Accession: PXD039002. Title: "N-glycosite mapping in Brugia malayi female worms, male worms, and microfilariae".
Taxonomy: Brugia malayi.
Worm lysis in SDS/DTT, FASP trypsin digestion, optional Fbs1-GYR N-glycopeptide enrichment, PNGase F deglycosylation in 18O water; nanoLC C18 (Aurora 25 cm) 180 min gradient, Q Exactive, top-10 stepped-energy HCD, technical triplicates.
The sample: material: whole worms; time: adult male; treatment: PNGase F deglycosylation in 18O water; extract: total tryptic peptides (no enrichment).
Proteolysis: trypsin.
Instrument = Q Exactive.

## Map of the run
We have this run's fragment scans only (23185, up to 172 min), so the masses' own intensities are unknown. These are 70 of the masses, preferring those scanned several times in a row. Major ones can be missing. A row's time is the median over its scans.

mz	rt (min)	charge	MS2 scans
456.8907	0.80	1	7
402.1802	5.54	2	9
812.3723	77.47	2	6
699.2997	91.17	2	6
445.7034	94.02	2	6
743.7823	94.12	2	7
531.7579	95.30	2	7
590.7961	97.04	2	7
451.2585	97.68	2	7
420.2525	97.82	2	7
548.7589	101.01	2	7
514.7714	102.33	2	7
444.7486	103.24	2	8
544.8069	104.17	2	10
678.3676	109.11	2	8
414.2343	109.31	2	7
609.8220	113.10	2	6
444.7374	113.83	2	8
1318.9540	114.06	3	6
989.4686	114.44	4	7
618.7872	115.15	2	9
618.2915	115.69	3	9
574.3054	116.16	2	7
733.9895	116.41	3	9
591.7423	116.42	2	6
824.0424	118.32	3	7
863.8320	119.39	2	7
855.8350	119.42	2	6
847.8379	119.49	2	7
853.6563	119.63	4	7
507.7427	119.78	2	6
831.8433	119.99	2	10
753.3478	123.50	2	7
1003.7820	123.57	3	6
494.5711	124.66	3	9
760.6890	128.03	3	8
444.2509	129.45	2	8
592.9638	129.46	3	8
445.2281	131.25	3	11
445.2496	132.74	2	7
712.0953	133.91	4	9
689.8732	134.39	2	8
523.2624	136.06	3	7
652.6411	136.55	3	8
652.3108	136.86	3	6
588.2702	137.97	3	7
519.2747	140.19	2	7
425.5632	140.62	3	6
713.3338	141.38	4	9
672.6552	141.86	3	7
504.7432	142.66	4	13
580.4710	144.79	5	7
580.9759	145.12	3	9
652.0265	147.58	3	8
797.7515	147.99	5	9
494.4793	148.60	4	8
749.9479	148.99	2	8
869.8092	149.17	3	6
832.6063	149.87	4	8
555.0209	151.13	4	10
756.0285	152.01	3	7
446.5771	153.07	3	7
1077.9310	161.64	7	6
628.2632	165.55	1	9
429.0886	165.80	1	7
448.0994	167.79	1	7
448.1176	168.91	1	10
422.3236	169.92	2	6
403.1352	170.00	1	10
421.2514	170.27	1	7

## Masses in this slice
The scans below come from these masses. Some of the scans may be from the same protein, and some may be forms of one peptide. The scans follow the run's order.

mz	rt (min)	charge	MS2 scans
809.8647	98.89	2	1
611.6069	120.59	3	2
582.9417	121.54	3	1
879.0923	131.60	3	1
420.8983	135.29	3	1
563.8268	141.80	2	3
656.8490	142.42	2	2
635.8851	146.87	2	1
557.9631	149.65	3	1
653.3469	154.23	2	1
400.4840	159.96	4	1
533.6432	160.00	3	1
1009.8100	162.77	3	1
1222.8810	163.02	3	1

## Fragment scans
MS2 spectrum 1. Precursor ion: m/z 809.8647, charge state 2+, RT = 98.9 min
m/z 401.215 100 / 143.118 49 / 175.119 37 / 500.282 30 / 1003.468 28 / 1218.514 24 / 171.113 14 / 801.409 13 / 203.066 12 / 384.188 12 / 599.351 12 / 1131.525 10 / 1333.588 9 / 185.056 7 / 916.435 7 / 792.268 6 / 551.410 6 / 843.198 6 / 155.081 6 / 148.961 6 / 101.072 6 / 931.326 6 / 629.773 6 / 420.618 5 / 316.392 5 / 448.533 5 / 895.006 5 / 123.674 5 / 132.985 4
What it could be:
- GIDSDQSDSDVVPER | very strong, 99%
Annotated peaks: 175.119 [y1], 401.215 [y3], 500.282 [y4], 599.351 [y5], 801.409 [y7], 916.435 [y8], 1003.468 [y9], 1131.525 [y10], 1333.588 [y12], 171.113 [b2], 1218.514 [b12], 384.188 [y3-NH3], 143.118 [a2], 185.056 [int DS-H2O], 203.066 [int DS], 101.072 [imm Q]

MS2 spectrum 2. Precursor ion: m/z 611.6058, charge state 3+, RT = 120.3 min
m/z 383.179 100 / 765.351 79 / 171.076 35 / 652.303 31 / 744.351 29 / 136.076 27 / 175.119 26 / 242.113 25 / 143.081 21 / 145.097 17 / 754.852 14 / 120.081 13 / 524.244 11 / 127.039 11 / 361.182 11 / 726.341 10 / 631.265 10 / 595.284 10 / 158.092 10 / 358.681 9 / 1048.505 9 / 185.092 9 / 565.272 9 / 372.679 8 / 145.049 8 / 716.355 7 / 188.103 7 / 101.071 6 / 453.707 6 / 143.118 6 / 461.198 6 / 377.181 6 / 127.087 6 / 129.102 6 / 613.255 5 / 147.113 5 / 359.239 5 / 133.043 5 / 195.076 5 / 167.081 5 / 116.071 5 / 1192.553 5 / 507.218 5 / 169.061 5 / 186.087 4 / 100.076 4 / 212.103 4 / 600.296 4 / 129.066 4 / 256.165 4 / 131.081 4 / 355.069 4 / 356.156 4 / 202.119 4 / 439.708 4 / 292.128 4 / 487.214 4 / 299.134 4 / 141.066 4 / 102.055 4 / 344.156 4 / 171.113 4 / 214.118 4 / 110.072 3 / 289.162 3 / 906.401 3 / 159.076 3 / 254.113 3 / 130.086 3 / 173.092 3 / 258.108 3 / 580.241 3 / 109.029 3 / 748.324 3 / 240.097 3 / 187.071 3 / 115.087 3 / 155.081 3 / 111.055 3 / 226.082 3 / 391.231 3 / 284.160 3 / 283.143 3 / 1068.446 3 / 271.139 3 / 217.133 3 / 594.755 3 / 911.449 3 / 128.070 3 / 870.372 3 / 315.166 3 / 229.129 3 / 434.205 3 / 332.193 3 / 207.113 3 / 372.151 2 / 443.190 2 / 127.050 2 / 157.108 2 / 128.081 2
What it could be: no confident match

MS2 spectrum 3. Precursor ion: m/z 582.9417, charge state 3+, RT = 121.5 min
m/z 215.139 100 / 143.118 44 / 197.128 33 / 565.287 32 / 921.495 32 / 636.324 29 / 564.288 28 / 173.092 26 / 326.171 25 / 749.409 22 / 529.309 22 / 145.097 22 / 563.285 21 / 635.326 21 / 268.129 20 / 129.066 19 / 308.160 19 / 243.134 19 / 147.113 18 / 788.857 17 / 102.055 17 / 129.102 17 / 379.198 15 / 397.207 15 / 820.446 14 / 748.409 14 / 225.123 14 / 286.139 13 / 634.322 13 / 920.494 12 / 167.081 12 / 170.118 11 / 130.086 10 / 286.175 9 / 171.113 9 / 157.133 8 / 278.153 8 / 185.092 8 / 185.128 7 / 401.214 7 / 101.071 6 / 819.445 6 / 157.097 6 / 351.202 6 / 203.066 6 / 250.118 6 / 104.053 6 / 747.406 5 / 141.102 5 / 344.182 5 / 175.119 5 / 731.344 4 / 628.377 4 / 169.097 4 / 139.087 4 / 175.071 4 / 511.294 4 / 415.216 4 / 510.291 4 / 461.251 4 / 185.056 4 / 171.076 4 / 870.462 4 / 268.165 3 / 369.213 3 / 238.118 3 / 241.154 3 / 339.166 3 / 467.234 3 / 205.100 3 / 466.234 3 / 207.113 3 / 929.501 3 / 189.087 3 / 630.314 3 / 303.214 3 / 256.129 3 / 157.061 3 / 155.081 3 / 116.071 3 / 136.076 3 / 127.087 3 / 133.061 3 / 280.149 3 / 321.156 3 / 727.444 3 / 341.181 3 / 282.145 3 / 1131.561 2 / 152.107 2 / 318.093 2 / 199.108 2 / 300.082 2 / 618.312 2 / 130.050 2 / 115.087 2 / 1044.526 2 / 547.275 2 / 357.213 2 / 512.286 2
Compared with scan 1, this peptide measures about 128.09 Da heavier. The peaks in common include scan 1's b2. Shifted by that mass: scan 1's y1 to 303.214 (y2 here), y3 to 529.309 (y4 here), y4 to 628.377 (y5 here), y5 to 727.444 (y6 here), y7 to 929.501 (y8 here).
What it could be:
- GIDSDQSDSDVVPERK | very strong, 99%
Annotated peaks: 147.113 [y1], 303.214 [y2], 529.309 [y4], 628.377 [y5], 727.444 [y6], 929.501 [y8], 1044.526 [y9], 1131.561 [y10], 630.314 [y11^2], 731.344 [y13^2], 788.857 [y14^2], 171.113 [b2], 286.139 [b3], 129.102 [y1-H2O], 130.086 [y1-NH3], 511.294 [y4-H2O], 512.286 [y4-NH3], 268.129 [b3-H2O], 143.118 [a2], 101.071 [imm Q], 102.055 [imm E]

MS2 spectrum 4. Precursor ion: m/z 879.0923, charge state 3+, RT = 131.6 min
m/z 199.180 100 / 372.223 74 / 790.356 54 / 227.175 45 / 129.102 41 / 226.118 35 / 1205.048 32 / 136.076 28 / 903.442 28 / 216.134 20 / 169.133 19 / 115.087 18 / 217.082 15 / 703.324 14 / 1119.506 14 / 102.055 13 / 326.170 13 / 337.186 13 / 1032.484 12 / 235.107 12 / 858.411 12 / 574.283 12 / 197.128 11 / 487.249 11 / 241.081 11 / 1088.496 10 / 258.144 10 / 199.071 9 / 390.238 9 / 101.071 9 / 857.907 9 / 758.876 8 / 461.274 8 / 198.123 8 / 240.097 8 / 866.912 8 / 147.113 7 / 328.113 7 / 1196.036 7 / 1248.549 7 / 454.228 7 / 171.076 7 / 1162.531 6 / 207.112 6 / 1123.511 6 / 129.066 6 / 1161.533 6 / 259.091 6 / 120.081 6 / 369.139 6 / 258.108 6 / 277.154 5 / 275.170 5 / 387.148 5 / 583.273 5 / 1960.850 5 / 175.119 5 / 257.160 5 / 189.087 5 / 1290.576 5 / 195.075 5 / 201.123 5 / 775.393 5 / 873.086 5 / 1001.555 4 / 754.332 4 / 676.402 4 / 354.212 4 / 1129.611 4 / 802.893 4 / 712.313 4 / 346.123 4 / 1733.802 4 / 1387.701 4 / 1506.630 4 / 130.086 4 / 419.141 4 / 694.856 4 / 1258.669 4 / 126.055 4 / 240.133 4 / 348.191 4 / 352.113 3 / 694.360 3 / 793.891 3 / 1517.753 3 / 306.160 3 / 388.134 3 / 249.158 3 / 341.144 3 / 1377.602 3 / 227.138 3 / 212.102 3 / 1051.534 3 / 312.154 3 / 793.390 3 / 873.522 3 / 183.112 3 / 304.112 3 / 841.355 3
What it could be:
- IIYASKPVEQEEESEISESDPQK | very strong, 99%
Annotated peaks: 147.113 [y1], 275.170 [y2], 372.223 [y3], 487.249 [y4], 574.283 [y5], 703.324 [y6], 790.356 [y7], 903.442 [y8], 1032.484 [y9], 1119.506 [y10], 1248.549 [y11], 1377.602 [y12], 1506.630 [y13], 1123.511 [y20^2], 1205.048 [y21^2], 227.175 [b2], 390.238 [b3], 461.274 [b4], 676.402 [b6], 1001.555 [b9], 1129.611 [b10], 1258.669 [b11], 1387.701 [b12], 694.360 [b12^2], 758.876 [b13^2], 866.912 [b15^2], 129.102 [y1-H2O], 130.086 [y1-NH3], 257.160 [y2-H2O], 258.144 [y2-NH3], 354.212 [y3-H2O], 1196.036 [y21-H2O^2], 793.390 [b14-H2O^2], 793.891 [b14-NH3^2], 857.907 [b15-H2O^2], 858.411 [b15-NH3^2], 199.180 [a2], 873.086 [precursor-H2O^3], 169.133 [int PV-CO], 183.112 [int IS-H2O], 189.087 [int ES-CO], 197.128 [int PV], 198.123 [int PQ-CO], 199.071 [int ES-H2O], 201.123 [int IS], 207.112 [int YA-CO], 216.134 [int SK], 217.082 [int ES], 226.118 [int PQ], 235.107 [int YA], 240.097 [int EQ-H2O], 241.081 [int EE-H2O], 249.158 [int IY-CO], 258.108 [int EQ], 259.091 [int EE], 277.154 [int IY], 304.112 [int SES], 326.170 [int PVE], 328.113 [int EES-H2O], 341.144 [int DPQ], 346.123 [int EES], 348.191 [int IYA], 369.139 [int EQE-H2O], 387.148 [int EQE], 388.134 [int EEE], 419.141 [int SESD], 454.228 [int PVEQ], 583.273 [int PVEQE], 712.313 [int PVEQEE], 101.071 [imm Q], 102.055 [imm E], 136.076 [imm Y], 694.856 [b12^2 M+1]

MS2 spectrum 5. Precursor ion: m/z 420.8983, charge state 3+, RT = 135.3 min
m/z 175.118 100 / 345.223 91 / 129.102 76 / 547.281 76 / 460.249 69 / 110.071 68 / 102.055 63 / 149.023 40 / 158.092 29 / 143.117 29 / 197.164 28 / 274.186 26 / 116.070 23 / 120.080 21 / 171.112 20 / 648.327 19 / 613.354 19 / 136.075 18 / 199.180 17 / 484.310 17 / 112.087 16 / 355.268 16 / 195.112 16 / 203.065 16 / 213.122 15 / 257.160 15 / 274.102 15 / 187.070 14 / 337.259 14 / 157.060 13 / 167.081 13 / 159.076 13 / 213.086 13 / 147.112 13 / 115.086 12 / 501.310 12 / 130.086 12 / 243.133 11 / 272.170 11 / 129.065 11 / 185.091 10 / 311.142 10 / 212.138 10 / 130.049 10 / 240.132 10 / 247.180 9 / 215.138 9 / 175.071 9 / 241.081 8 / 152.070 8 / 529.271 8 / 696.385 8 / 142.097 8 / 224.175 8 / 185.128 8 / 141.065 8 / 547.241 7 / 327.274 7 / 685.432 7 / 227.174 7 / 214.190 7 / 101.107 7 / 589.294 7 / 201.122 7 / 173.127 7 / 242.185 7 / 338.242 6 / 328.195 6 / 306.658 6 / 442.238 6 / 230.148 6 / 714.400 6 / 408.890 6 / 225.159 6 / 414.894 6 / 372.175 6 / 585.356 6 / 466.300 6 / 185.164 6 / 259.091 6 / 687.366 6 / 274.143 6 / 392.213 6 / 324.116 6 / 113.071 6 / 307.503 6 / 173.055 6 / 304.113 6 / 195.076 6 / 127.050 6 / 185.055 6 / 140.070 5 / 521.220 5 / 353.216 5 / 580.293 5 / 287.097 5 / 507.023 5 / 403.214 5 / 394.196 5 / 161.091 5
What it could be:
- KLIEETSDAVR | very strong, 99%
Annotated peaks: 175.118 [y1], 274.186 [y2], 345.223 [y3], 460.249 [y4], 547.281 [y5], 274.143 [y5^2], 648.327 [y6], 242.185 [b2], 355.268 [b3], 484.310 [b4], 613.354 [b5], 714.400 [b6], 158.092 [y1-NH3], 257.160 [y2-NH3], 328.195 [y3-NH3], 442.238 [y4-H2O], 529.271 [y5-H2O], 224.175 [b2-H2O], 225.159 [b2-NH3], 337.259 [b3-H2O], 338.242 [b3-NH3], 466.300 [b4-H2O], 696.385 [b6-H2O], 392.213 [b7-H2O^2], 101.107 [a1], 214.190 [a2], 327.274 [a3], 585.356 [a5], 414.894 [precursor-H2O^3], 274.102 [int SDA], 304.113 [int TSD], 372.175 [int IEE], 102.055 [imm E], 112.087 [imm R-NH3]

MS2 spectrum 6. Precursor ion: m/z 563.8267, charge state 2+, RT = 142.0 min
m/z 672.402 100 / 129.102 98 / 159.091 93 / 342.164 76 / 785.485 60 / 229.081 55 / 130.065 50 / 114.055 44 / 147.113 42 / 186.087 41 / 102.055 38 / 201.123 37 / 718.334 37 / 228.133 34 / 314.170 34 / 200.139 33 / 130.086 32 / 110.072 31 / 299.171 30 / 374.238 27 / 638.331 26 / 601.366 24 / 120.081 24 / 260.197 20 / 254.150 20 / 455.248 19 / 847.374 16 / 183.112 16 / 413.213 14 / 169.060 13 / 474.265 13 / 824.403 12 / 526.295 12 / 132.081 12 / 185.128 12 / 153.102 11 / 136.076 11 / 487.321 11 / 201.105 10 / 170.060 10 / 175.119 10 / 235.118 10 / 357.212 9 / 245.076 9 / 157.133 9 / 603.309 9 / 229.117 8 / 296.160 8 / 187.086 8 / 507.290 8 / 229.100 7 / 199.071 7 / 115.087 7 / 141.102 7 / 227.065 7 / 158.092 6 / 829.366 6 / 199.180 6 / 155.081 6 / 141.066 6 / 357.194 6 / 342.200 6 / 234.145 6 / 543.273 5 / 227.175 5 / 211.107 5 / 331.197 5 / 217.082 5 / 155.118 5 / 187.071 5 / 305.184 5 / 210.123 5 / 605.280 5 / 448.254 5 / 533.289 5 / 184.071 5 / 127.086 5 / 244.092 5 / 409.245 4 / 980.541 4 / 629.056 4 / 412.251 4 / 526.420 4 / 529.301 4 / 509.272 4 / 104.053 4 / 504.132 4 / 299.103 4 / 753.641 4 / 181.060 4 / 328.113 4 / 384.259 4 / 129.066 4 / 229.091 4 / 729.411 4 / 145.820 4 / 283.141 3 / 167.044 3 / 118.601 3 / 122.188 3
What it could be:
- [Acetyl]-ADLLANINLK | very strong, 99%
Annotated peaks: 147.113 [y1], 260.197 [y2], 374.238 [y3], 487.321 [y4], 601.366 [y5], 672.402 [y6], 785.485 [y7], 114.055 [b1], 229.081 [b2], 342.164 [b3], 455.248 [b4], 980.541 [b9], 129.102 [y1-H2O], 130.086 [y1-NH3], 357.212 [y3-NH3], 314.170 [a3], 299.171 [int LAN], 342.200 [int DLL], 413.213 [int ANIN]

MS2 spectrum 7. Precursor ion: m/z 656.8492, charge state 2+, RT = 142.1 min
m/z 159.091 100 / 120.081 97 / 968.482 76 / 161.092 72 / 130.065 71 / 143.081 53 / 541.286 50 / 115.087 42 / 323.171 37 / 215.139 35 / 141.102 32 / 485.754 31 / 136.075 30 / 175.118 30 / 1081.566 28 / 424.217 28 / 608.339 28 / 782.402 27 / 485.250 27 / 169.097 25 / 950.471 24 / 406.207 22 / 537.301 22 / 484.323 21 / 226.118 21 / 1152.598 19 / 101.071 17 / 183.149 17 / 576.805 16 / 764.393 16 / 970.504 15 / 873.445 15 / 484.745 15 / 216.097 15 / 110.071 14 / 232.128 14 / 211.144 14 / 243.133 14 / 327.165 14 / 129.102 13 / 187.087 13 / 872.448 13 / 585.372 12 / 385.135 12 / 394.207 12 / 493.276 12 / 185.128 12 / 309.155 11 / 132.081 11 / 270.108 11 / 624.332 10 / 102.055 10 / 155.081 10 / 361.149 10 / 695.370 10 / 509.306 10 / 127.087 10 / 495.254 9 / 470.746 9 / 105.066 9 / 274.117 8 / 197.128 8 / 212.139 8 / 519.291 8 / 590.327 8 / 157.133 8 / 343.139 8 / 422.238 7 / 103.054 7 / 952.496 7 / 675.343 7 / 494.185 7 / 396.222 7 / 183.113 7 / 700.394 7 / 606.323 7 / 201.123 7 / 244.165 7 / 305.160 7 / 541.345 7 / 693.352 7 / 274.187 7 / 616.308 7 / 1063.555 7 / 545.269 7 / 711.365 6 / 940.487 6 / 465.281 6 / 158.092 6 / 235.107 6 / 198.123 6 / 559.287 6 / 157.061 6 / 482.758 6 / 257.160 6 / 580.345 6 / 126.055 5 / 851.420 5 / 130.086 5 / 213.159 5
What it could be:
- APPQTLSSWLAAA | very strong, 99%
Annotated peaks: 161.092 [y2], 232.128 [y3], 169.097 [b2], 394.207 [b4], 495.254 [b5], 608.339 [b6], 695.370 [b7], 782.402 [b8], 968.482 [b9], 1081.566 [b10], 1152.598 [b11], 143.081 [y2-H2O], 590.327 [b6-H2O], 764.393 [b8-H2O], 950.471 [b9-H2O], 1063.555 [b10-H2O], 141.102 [a2], 580.345 [a6], 940.487 [a9], 309.155 [int PQT-H2O], 323.171 [int PPQ], 327.165 [int PQT], 343.139 [int SSW-H2O], 361.149 [int SSW], 424.217 [int PPQT], 537.301 [int PPQTL], 624.332 [int PPQTLS], 101.071 [imm Q], 159.091 [imm W]

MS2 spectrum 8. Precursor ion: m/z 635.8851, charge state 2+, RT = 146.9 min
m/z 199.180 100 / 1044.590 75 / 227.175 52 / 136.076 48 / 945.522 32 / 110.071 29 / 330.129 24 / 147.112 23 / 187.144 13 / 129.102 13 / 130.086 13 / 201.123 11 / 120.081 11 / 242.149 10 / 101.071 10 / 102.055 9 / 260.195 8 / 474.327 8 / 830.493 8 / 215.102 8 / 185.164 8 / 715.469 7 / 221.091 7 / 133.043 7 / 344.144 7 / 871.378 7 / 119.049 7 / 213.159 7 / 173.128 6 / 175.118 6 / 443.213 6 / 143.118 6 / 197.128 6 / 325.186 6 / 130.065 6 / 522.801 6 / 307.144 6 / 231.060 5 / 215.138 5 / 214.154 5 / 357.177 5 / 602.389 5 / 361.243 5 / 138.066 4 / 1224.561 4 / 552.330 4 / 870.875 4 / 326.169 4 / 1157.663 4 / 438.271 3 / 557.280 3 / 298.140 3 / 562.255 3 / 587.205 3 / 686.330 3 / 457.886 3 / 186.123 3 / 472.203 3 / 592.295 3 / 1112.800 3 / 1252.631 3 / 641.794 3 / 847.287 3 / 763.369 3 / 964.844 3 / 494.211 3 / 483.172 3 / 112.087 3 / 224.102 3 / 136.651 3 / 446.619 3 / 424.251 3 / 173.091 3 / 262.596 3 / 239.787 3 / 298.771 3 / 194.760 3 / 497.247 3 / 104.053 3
What it could be:
- LIVDDIQLTIK | very strong, 99%
Annotated peaks: 147.112 [y1], 260.195 [y2], 361.243 [y3], 474.327 [y4], 602.389 [y5], 715.469 [y6], 830.493 [y7], 945.522 [y8], 1044.590 [y9], 522.801 [y9^2], 227.175 [b2], 129.102 [y1-H2O], 130.086 [y1-NH3], 199.180 [a2], 185.164 [int IV-CO], 187.144 [int LT-CO], 197.128 [int LT-H2O], 213.159 [int IV], 214.154 [int IQ-CO], 215.102 [int VD], 215.138 [int LT], 231.060 [int DD], 242.149 [int IQ], 330.129 [int VDD], 344.144 [int DDI], 357.177 [int DIQ], 443.213 [int IVDD], 472.203 [int DDIQ], 101.071 [imm Q]

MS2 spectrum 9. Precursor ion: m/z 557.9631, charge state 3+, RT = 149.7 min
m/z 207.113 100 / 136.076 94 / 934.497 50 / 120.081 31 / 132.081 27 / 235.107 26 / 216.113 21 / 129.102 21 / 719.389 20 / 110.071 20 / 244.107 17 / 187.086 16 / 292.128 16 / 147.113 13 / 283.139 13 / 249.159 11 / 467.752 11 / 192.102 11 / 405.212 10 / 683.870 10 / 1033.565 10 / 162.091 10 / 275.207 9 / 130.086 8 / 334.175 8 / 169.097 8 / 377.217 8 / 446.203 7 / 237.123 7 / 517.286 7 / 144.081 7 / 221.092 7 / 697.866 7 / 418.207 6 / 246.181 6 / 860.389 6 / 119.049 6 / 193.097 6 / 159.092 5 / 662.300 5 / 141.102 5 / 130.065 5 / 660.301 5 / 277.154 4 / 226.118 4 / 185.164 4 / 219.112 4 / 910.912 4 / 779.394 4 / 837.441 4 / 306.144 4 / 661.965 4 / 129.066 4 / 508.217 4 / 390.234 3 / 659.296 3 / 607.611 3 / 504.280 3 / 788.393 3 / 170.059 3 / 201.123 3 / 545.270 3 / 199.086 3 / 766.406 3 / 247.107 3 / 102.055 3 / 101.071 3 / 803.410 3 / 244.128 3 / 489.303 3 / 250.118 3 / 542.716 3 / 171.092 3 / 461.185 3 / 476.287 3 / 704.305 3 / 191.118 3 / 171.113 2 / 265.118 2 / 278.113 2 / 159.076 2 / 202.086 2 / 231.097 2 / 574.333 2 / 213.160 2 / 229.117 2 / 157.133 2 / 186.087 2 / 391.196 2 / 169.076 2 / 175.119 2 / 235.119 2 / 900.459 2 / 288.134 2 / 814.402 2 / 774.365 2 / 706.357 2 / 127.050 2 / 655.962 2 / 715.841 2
What it could be:
- SFAGYIVPANYVDKK | very strong, 99%
Annotated peaks: 147.113 [y1], 275.207 [y2], 390.234 [y3], 489.303 [y4], 766.406 [y6], 837.441 [y7], 934.497 [y8], 467.752 [y8^2], 1033.565 [y9], 517.286 [y9^2], 683.870 [y12^2], 719.389 [y13^2], 235.107 [b2], 306.144 [b3], 129.102 [y1-H2O], 130.086 [y1-NH3], 288.134 [b3-H2O], 508.217 [b5-H2O], 207.113 [a2], 101.071 [int AG-CO], 129.066 [int AG], 141.102 [int PA-CO], 169.097 [int PA], 185.164 [int IV-CO], 186.087 [int AN], 191.118 [int FA-CO], 193.097 [int GY-CO], 213.160 [int IV], 219.112 [int FA], 221.092 [int GY], 244.128 [int DK], 249.159 [int YI-CO], 250.118 [int NY-CO], 277.154 [int YI], 278.113 [int NY], 283.139 [int PAN], 292.128 [int AGY], 334.175 [int GYI], 405.212 [int AGYI], 446.203 [int PANY], 545.270 [int PANYV], 660.301 [int PANYVD], 120.081 [imm F], 136.076 [imm Y]

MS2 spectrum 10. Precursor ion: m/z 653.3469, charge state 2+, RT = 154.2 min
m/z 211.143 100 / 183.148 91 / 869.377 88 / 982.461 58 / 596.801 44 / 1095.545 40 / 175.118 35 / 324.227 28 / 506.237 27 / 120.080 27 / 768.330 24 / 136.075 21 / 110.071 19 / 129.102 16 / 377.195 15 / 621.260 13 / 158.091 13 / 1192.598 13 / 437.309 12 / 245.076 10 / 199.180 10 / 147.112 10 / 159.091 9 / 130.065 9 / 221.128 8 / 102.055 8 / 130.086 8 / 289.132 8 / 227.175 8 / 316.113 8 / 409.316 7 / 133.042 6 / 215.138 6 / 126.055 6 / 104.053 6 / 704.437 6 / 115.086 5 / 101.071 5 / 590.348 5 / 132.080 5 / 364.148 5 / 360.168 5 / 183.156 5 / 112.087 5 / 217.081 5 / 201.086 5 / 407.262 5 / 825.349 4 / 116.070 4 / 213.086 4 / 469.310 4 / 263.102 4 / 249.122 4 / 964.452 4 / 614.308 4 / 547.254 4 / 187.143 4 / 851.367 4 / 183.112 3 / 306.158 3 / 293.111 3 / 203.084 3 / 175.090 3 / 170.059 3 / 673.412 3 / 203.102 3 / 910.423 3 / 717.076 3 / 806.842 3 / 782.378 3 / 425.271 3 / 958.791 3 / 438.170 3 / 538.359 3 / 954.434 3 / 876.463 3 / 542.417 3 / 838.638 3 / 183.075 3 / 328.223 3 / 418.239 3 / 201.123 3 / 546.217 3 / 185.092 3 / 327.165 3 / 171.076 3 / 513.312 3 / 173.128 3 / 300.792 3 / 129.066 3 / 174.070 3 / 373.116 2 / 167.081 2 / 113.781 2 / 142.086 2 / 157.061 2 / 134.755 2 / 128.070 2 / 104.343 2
What it could be:
- LPLITFDEAMR | very strong, 99%
Annotated peaks: 175.118 [y1], 306.158 [y2], 377.195 [y3], 506.237 [y4], 621.260 [y5], 768.330 [y6], 869.377 [y7], 982.461 [y8], 1095.545 [y9], 1192.598 [y10], 596.801 [y10^2], 211.143 [b2], 324.227 [b3], 437.309 [b4], 538.359 [b5], 158.091 [y1-NH3], 289.132 [y2-NH3], 360.168 [y3-NH3], 851.367 [y7-H2O], 964.452 [y8-H2O], 183.148 [a2], 409.316 [a4], 175.090 [int AM-CO], 183.075 [int EA-H2O], 187.143 [int IT-CO], 199.180 [int LI-CO], 201.086 [int EA], 203.084 [int AM], 215.138 [int IT], 217.081 [int DE-CO], 221.128 [int TF-CO], 227.175 [int LI], 245.076 [int DE], 249.122 [int TF], 263.102 [int FD], 316.113 [int DEA], 328.223 [int LIT], 364.148 [int TFD], 425.271 [int PLIT], 102.055 [imm E], 104.053 [imm M], 112.087 [imm R-NH3], 120.080 [imm F]

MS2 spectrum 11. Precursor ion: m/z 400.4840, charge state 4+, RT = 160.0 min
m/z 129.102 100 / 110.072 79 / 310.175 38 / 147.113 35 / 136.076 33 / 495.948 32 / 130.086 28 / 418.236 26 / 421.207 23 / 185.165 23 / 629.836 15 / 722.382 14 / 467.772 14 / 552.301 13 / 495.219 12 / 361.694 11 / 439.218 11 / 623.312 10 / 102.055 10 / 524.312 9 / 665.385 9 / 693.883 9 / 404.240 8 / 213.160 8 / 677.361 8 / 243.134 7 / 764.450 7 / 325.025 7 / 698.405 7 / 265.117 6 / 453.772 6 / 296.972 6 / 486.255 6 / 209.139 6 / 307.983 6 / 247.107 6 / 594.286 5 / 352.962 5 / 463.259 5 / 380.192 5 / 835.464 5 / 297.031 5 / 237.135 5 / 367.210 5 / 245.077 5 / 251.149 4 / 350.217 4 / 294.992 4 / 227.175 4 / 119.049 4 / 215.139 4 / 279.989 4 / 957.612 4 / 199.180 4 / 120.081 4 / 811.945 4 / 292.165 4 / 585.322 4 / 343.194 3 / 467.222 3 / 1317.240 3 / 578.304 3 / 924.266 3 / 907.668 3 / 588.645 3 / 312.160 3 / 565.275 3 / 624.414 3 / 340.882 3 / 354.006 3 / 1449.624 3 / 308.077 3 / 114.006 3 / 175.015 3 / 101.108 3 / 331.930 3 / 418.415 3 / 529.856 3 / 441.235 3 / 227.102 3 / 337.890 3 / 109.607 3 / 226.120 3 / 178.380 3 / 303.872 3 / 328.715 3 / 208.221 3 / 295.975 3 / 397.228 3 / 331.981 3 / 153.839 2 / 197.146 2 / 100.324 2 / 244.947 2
What it could be:
- IVKDELHVIIEYK | very strong, 99%
Annotated peaks: 147.113 [y1], 310.175 [y2], 439.218 [y3], 552.301 [y4], 665.385 [y5], 764.450 [y6], 629.836 [y10^2], 693.883 [y11^2], 495.948 [y12^3], 213.160 [b2], 585.322 [b5], 698.405 [b6], 835.464 [b7], 418.236 [b7^2], 467.772 [b8^2], 524.312 [b9^2], 129.102 [y1-H2O], 130.086 [y1-NH3], 292.165 [y2-H2O], 421.207 [y3-H2O], 185.165 [a2], 199.180 [int II-CO], 209.139 [int HV-CO], 215.139 [int EL-CO], 227.175 [int II], 237.135 [int HV], 243.134 [int EL], 245.077 [int DE], 251.149 [int LH], 350.217 [int LHV], 380.192 [int ELH], 486.255 [int KDEL], 495.219 [int DELH], 101.108 [imm K], 102.055 [imm E], 110.072 [imm H], 136.076 [imm Y]

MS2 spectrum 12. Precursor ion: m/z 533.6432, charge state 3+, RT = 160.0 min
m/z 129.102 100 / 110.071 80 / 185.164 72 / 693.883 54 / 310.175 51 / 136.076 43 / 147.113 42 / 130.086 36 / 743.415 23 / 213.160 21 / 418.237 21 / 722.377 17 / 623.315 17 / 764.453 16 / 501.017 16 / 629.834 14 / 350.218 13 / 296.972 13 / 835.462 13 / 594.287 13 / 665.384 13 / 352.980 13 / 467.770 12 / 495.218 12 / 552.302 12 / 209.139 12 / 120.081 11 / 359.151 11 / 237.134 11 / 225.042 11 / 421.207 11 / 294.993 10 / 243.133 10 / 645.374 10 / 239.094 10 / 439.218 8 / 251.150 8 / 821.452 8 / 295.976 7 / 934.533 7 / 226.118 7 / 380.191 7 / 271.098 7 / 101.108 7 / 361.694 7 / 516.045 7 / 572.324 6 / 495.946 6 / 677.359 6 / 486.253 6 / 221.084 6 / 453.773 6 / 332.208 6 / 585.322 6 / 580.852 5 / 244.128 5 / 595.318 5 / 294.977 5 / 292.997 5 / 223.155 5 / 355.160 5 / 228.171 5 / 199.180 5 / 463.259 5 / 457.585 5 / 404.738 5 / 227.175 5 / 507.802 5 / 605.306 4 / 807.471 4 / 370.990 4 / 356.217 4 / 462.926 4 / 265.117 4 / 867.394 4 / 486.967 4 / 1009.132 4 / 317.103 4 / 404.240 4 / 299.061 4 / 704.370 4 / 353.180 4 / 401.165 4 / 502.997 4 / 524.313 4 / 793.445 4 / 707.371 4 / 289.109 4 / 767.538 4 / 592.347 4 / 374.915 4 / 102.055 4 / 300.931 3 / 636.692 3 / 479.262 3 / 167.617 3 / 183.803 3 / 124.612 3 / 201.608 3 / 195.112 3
The same neutral mass as scan 11, in a different charge state and at about the same time. Recurring here: scan 11's y2, y3, y4, y5, y6, y10^2, y11^2 and y12^3.
What it could be:
- IVKDELHVIIEYK | moderate, 70%
- IVKDEHLVIIEYK | very weak, 30%
The peaks leave doubt about the order of one residue pair.
Annotated peaks, assuming the first: 147.113 [y1], 310.175 [y2], 439.218 [y3], 552.302 [y4], 665.384 [y5], 764.453 [y6], 507.802 [y8^2], 572.324 [y9^2], 629.834 [y10^2], 693.883 [y11^2], 462.926 [y11^3], 743.415 [y12^2], 495.946 [y12^3], 213.160 [b2], 585.322 [b5], 835.462 [b7], 418.237 [b7^2], 934.533 [b8], 467.770 [b8^2], 524.313 [b9^2], 580.852 [b10^2], 645.374 [b11^2], 129.102 [y1-H2O], 130.086 [y1-NH3], 421.207 [y3-H2O], 185.164 [a2], 807.471 [a7], 199.180 [int II-CO], 209.139 [int HV-CO], 223.155 [int LH-CO], 227.175 [int II], 228.171 [int VK], 237.134 [int HV], 243.133 [int EL], 244.128 [int KD], 251.150 [int LH], 350.218 [int LHV], 356.217 [int IIE], 380.191 [int ELH], 479.262 [int ELHV], 486.253 [int KDEL], 495.218 [int DELH], 101.108 [imm K], 102.055 [imm E], 110.071 [imm H], 136.076 [imm Y], 463.259 [y11^3 M+1]

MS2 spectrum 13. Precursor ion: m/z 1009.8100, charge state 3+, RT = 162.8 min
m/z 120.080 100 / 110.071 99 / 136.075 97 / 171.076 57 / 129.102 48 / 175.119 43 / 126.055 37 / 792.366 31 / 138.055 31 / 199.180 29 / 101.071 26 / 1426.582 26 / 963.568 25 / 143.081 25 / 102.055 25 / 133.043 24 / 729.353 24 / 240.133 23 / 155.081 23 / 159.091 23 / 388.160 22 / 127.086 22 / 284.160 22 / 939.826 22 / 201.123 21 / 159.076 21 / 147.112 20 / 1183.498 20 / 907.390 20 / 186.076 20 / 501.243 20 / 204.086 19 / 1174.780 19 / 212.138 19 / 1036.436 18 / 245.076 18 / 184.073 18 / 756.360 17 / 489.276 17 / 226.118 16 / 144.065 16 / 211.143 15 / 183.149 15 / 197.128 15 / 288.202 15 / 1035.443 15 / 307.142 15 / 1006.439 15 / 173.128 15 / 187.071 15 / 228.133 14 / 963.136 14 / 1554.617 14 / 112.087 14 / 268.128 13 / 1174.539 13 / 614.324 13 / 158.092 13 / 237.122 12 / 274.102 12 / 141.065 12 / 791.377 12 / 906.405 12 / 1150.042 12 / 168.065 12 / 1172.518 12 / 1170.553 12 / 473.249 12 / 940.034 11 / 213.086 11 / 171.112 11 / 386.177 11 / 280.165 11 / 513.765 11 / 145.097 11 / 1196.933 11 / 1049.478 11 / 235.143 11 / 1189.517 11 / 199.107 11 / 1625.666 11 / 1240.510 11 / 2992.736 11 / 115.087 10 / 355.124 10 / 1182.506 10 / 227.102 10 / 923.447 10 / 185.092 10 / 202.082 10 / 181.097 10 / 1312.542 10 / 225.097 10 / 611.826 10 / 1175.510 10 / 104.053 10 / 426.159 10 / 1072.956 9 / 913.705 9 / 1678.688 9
What it could be:
- YSHLIDPLSLTYAQNEFEDGMNSNLR | strong, 90%
Annotated peaks: 175.119 [y1], 288.202 [y2], 489.276 [y4], 791.377 [y7], 906.405 [y8], 1035.443 [y9], 1182.506 [y10], 1150.042 [y20^2], 388.160 [b3], 501.243 [b4], 614.324 [b5], 729.353 [b6], 513.765 [b9^2], 923.447 [b16^2], 158.092 [y1-NH3], 1036.436 [y18-NH3^2], 611.826 [b11-H2O^2], 473.249 [a4], 101.071 [imm Q], 102.055 [imm E], 104.053 [imm M], 110.071 [imm H], 112.087 [imm R-NH3], 120.080 [imm F], 136.075 [imm Y]

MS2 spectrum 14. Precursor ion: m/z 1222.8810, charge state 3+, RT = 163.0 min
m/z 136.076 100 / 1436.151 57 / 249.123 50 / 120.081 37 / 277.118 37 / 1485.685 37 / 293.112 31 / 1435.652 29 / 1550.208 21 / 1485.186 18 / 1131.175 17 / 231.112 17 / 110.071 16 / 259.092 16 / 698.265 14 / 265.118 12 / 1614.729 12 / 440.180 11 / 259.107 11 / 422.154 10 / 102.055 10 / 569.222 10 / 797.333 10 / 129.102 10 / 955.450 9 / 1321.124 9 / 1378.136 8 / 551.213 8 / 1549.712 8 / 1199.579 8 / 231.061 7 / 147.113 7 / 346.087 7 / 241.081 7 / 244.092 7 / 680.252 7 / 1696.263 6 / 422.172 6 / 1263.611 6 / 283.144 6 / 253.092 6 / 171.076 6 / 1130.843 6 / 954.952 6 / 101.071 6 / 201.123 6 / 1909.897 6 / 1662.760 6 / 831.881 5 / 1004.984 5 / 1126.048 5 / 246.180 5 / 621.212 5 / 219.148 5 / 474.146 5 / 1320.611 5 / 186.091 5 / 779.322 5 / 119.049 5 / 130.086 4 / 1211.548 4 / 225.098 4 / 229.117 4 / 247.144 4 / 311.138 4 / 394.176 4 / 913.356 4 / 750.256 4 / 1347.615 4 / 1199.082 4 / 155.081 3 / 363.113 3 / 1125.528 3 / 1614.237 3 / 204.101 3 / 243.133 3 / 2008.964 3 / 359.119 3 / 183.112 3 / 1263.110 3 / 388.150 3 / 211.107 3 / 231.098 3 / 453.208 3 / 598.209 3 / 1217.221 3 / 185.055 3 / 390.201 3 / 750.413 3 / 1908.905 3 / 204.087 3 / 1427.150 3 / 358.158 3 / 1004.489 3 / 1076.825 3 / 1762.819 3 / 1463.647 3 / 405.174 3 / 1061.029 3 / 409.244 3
What it could be:
- EFYEEVDDDQFEIVFVSLDHSEEDLNNYVK | very strong, 99%
Annotated peaks: 147.113 [y1], 246.180 [y2], 409.244 [y3], 750.413 [y6], 1347.615 [y11], 1662.760 [y14], 831.881 [y14^2], 1908.905 [y16], 954.952 [y16^2], 1004.489 [y17^2], 1061.029 [y18^2], 1199.082 [y20^2], 1263.110 [y21^2], 1378.136 [y23^2], 1435.652 [y24^2], 1485.186 [y25^2], 1549.712 [y26^2], 1614.237 [y27^2], 1130.843 [y28^3], 277.118 [b2], 440.180 [b3], 569.222 [b4], 698.265 [b5], 797.333 [b6], 129.102 [y1-H2O], 130.086 [y1-NH3], 1427.150 [y24-NH3^2], 259.107 [b2-H2O], 422.172 [b3-H2O], 551.213 [b4-H2O], 680.252 [b5-H2O], 779.322 [b6-H2O], 102.055 [a1], 249.123 [a2], 183.112 [int SL-H2O], 201.123 [int SL], 211.107 [int EV-H2O], 219.148 [int VF-CO], 225.098 [int HS], 229.117 [int EV], 231.061 [int DD], 231.098 [int EE-CO], 241.081 [int EE-H2O], 243.133 [int EI], 244.092 [int DQ], 247.144 [int VF], 253.092 [int DH], 259.092 [int EE], 265.118 [int YE-CO], 283.144 [int FY-CO], 293.112 [int YE], 311.138 [int FY], 346.087 [int DDD], 358.158 [int EEV], 359.119 [int DDQ], 390.201 [int FEI], 405.174 [int QFE], 422.154 [int YEE], 453.208 [int SLDH], 474.146 [int DDDQ], 101.071 [imm Q], 110.071 [imm H], 120.081 [imm F], 136.076 [imm Y], 955.450 [y16^2 M+1], 1004.984 [y17^2 M+1], 1131.175 [y28^3 M+1], 1199.579 [y20^2 M+1], 1263.611 [y21^2 M+1], 1436.151 [y24^2 M+1], 1485.685 [y25^2 M+1], 1550.208 [y26^2 M+1], 1614.729 [y27^2 M+1], 1909.897 [y16 M+1]

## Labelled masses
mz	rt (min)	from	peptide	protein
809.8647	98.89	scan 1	GIDSDQSDSDVVPER	Bm12983 (A0A0J9Y6B5)
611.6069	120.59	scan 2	unknown	-
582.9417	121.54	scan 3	GIDSDQSDSDVVPERK	Bm12983 (A0A0J9Y6B5)
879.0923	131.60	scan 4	IIYASKPVEQEEESEISESDPQK	Bm12983 (A0A0J9Y6B5)
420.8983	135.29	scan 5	KLIEETSDAVR	Bm12983 (A0A0J9Y6B5)
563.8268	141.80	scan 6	[Acetyl]-ADLLANINLK	trx
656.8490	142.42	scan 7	APPQTLSSWLAAA	trx
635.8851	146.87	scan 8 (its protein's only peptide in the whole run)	LIVDDIQLTIK	N-acetyltransferase domain-containing protein (A0A4E9F2U3) (rests on one peptide)
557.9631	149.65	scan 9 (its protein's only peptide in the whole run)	SFAGYIVPANYVDKK	Bm4859 (A0A0H5S6W4) (rests on one peptide)
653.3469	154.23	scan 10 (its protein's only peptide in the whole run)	LPLITFDEAMR	AcidPPc domain-containing protein (A0A4E9FJF6) (rests on one peptide)
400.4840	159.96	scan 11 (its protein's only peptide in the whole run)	IVKDELHVIIEYK	Bm2865 (A0A0J9XNX0) (rests on one peptide)
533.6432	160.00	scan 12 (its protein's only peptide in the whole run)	IVKDELHVIIEYK (uncertain)	Bm2865 (A0A0J9XNX0), if the peptide is right (rests on one peptide)
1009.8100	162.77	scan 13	YSHLIDPLSLTYAQNEFEDGMNSNLR	Bm12983 (A0A0J9Y6B5)
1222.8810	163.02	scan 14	EFYEEVDDDQFEIVFVSLDHSEEDLNNYVK	trx

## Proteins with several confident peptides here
- Scans 1, 3, 4, 5 and 13: 5 peptides of Bm12983 (Bm12983, A0A0J9Y6B5). These scans cover residues 168-178, 183-208, 383-398 and 449-471 of its 538 residues.
- Scans 6, 7 and 14: 3 peptides of Thioredoxin (trx, Q8T4L1). These scans cover residues 2-11, 51-80 and 133-145 of its 192 residues.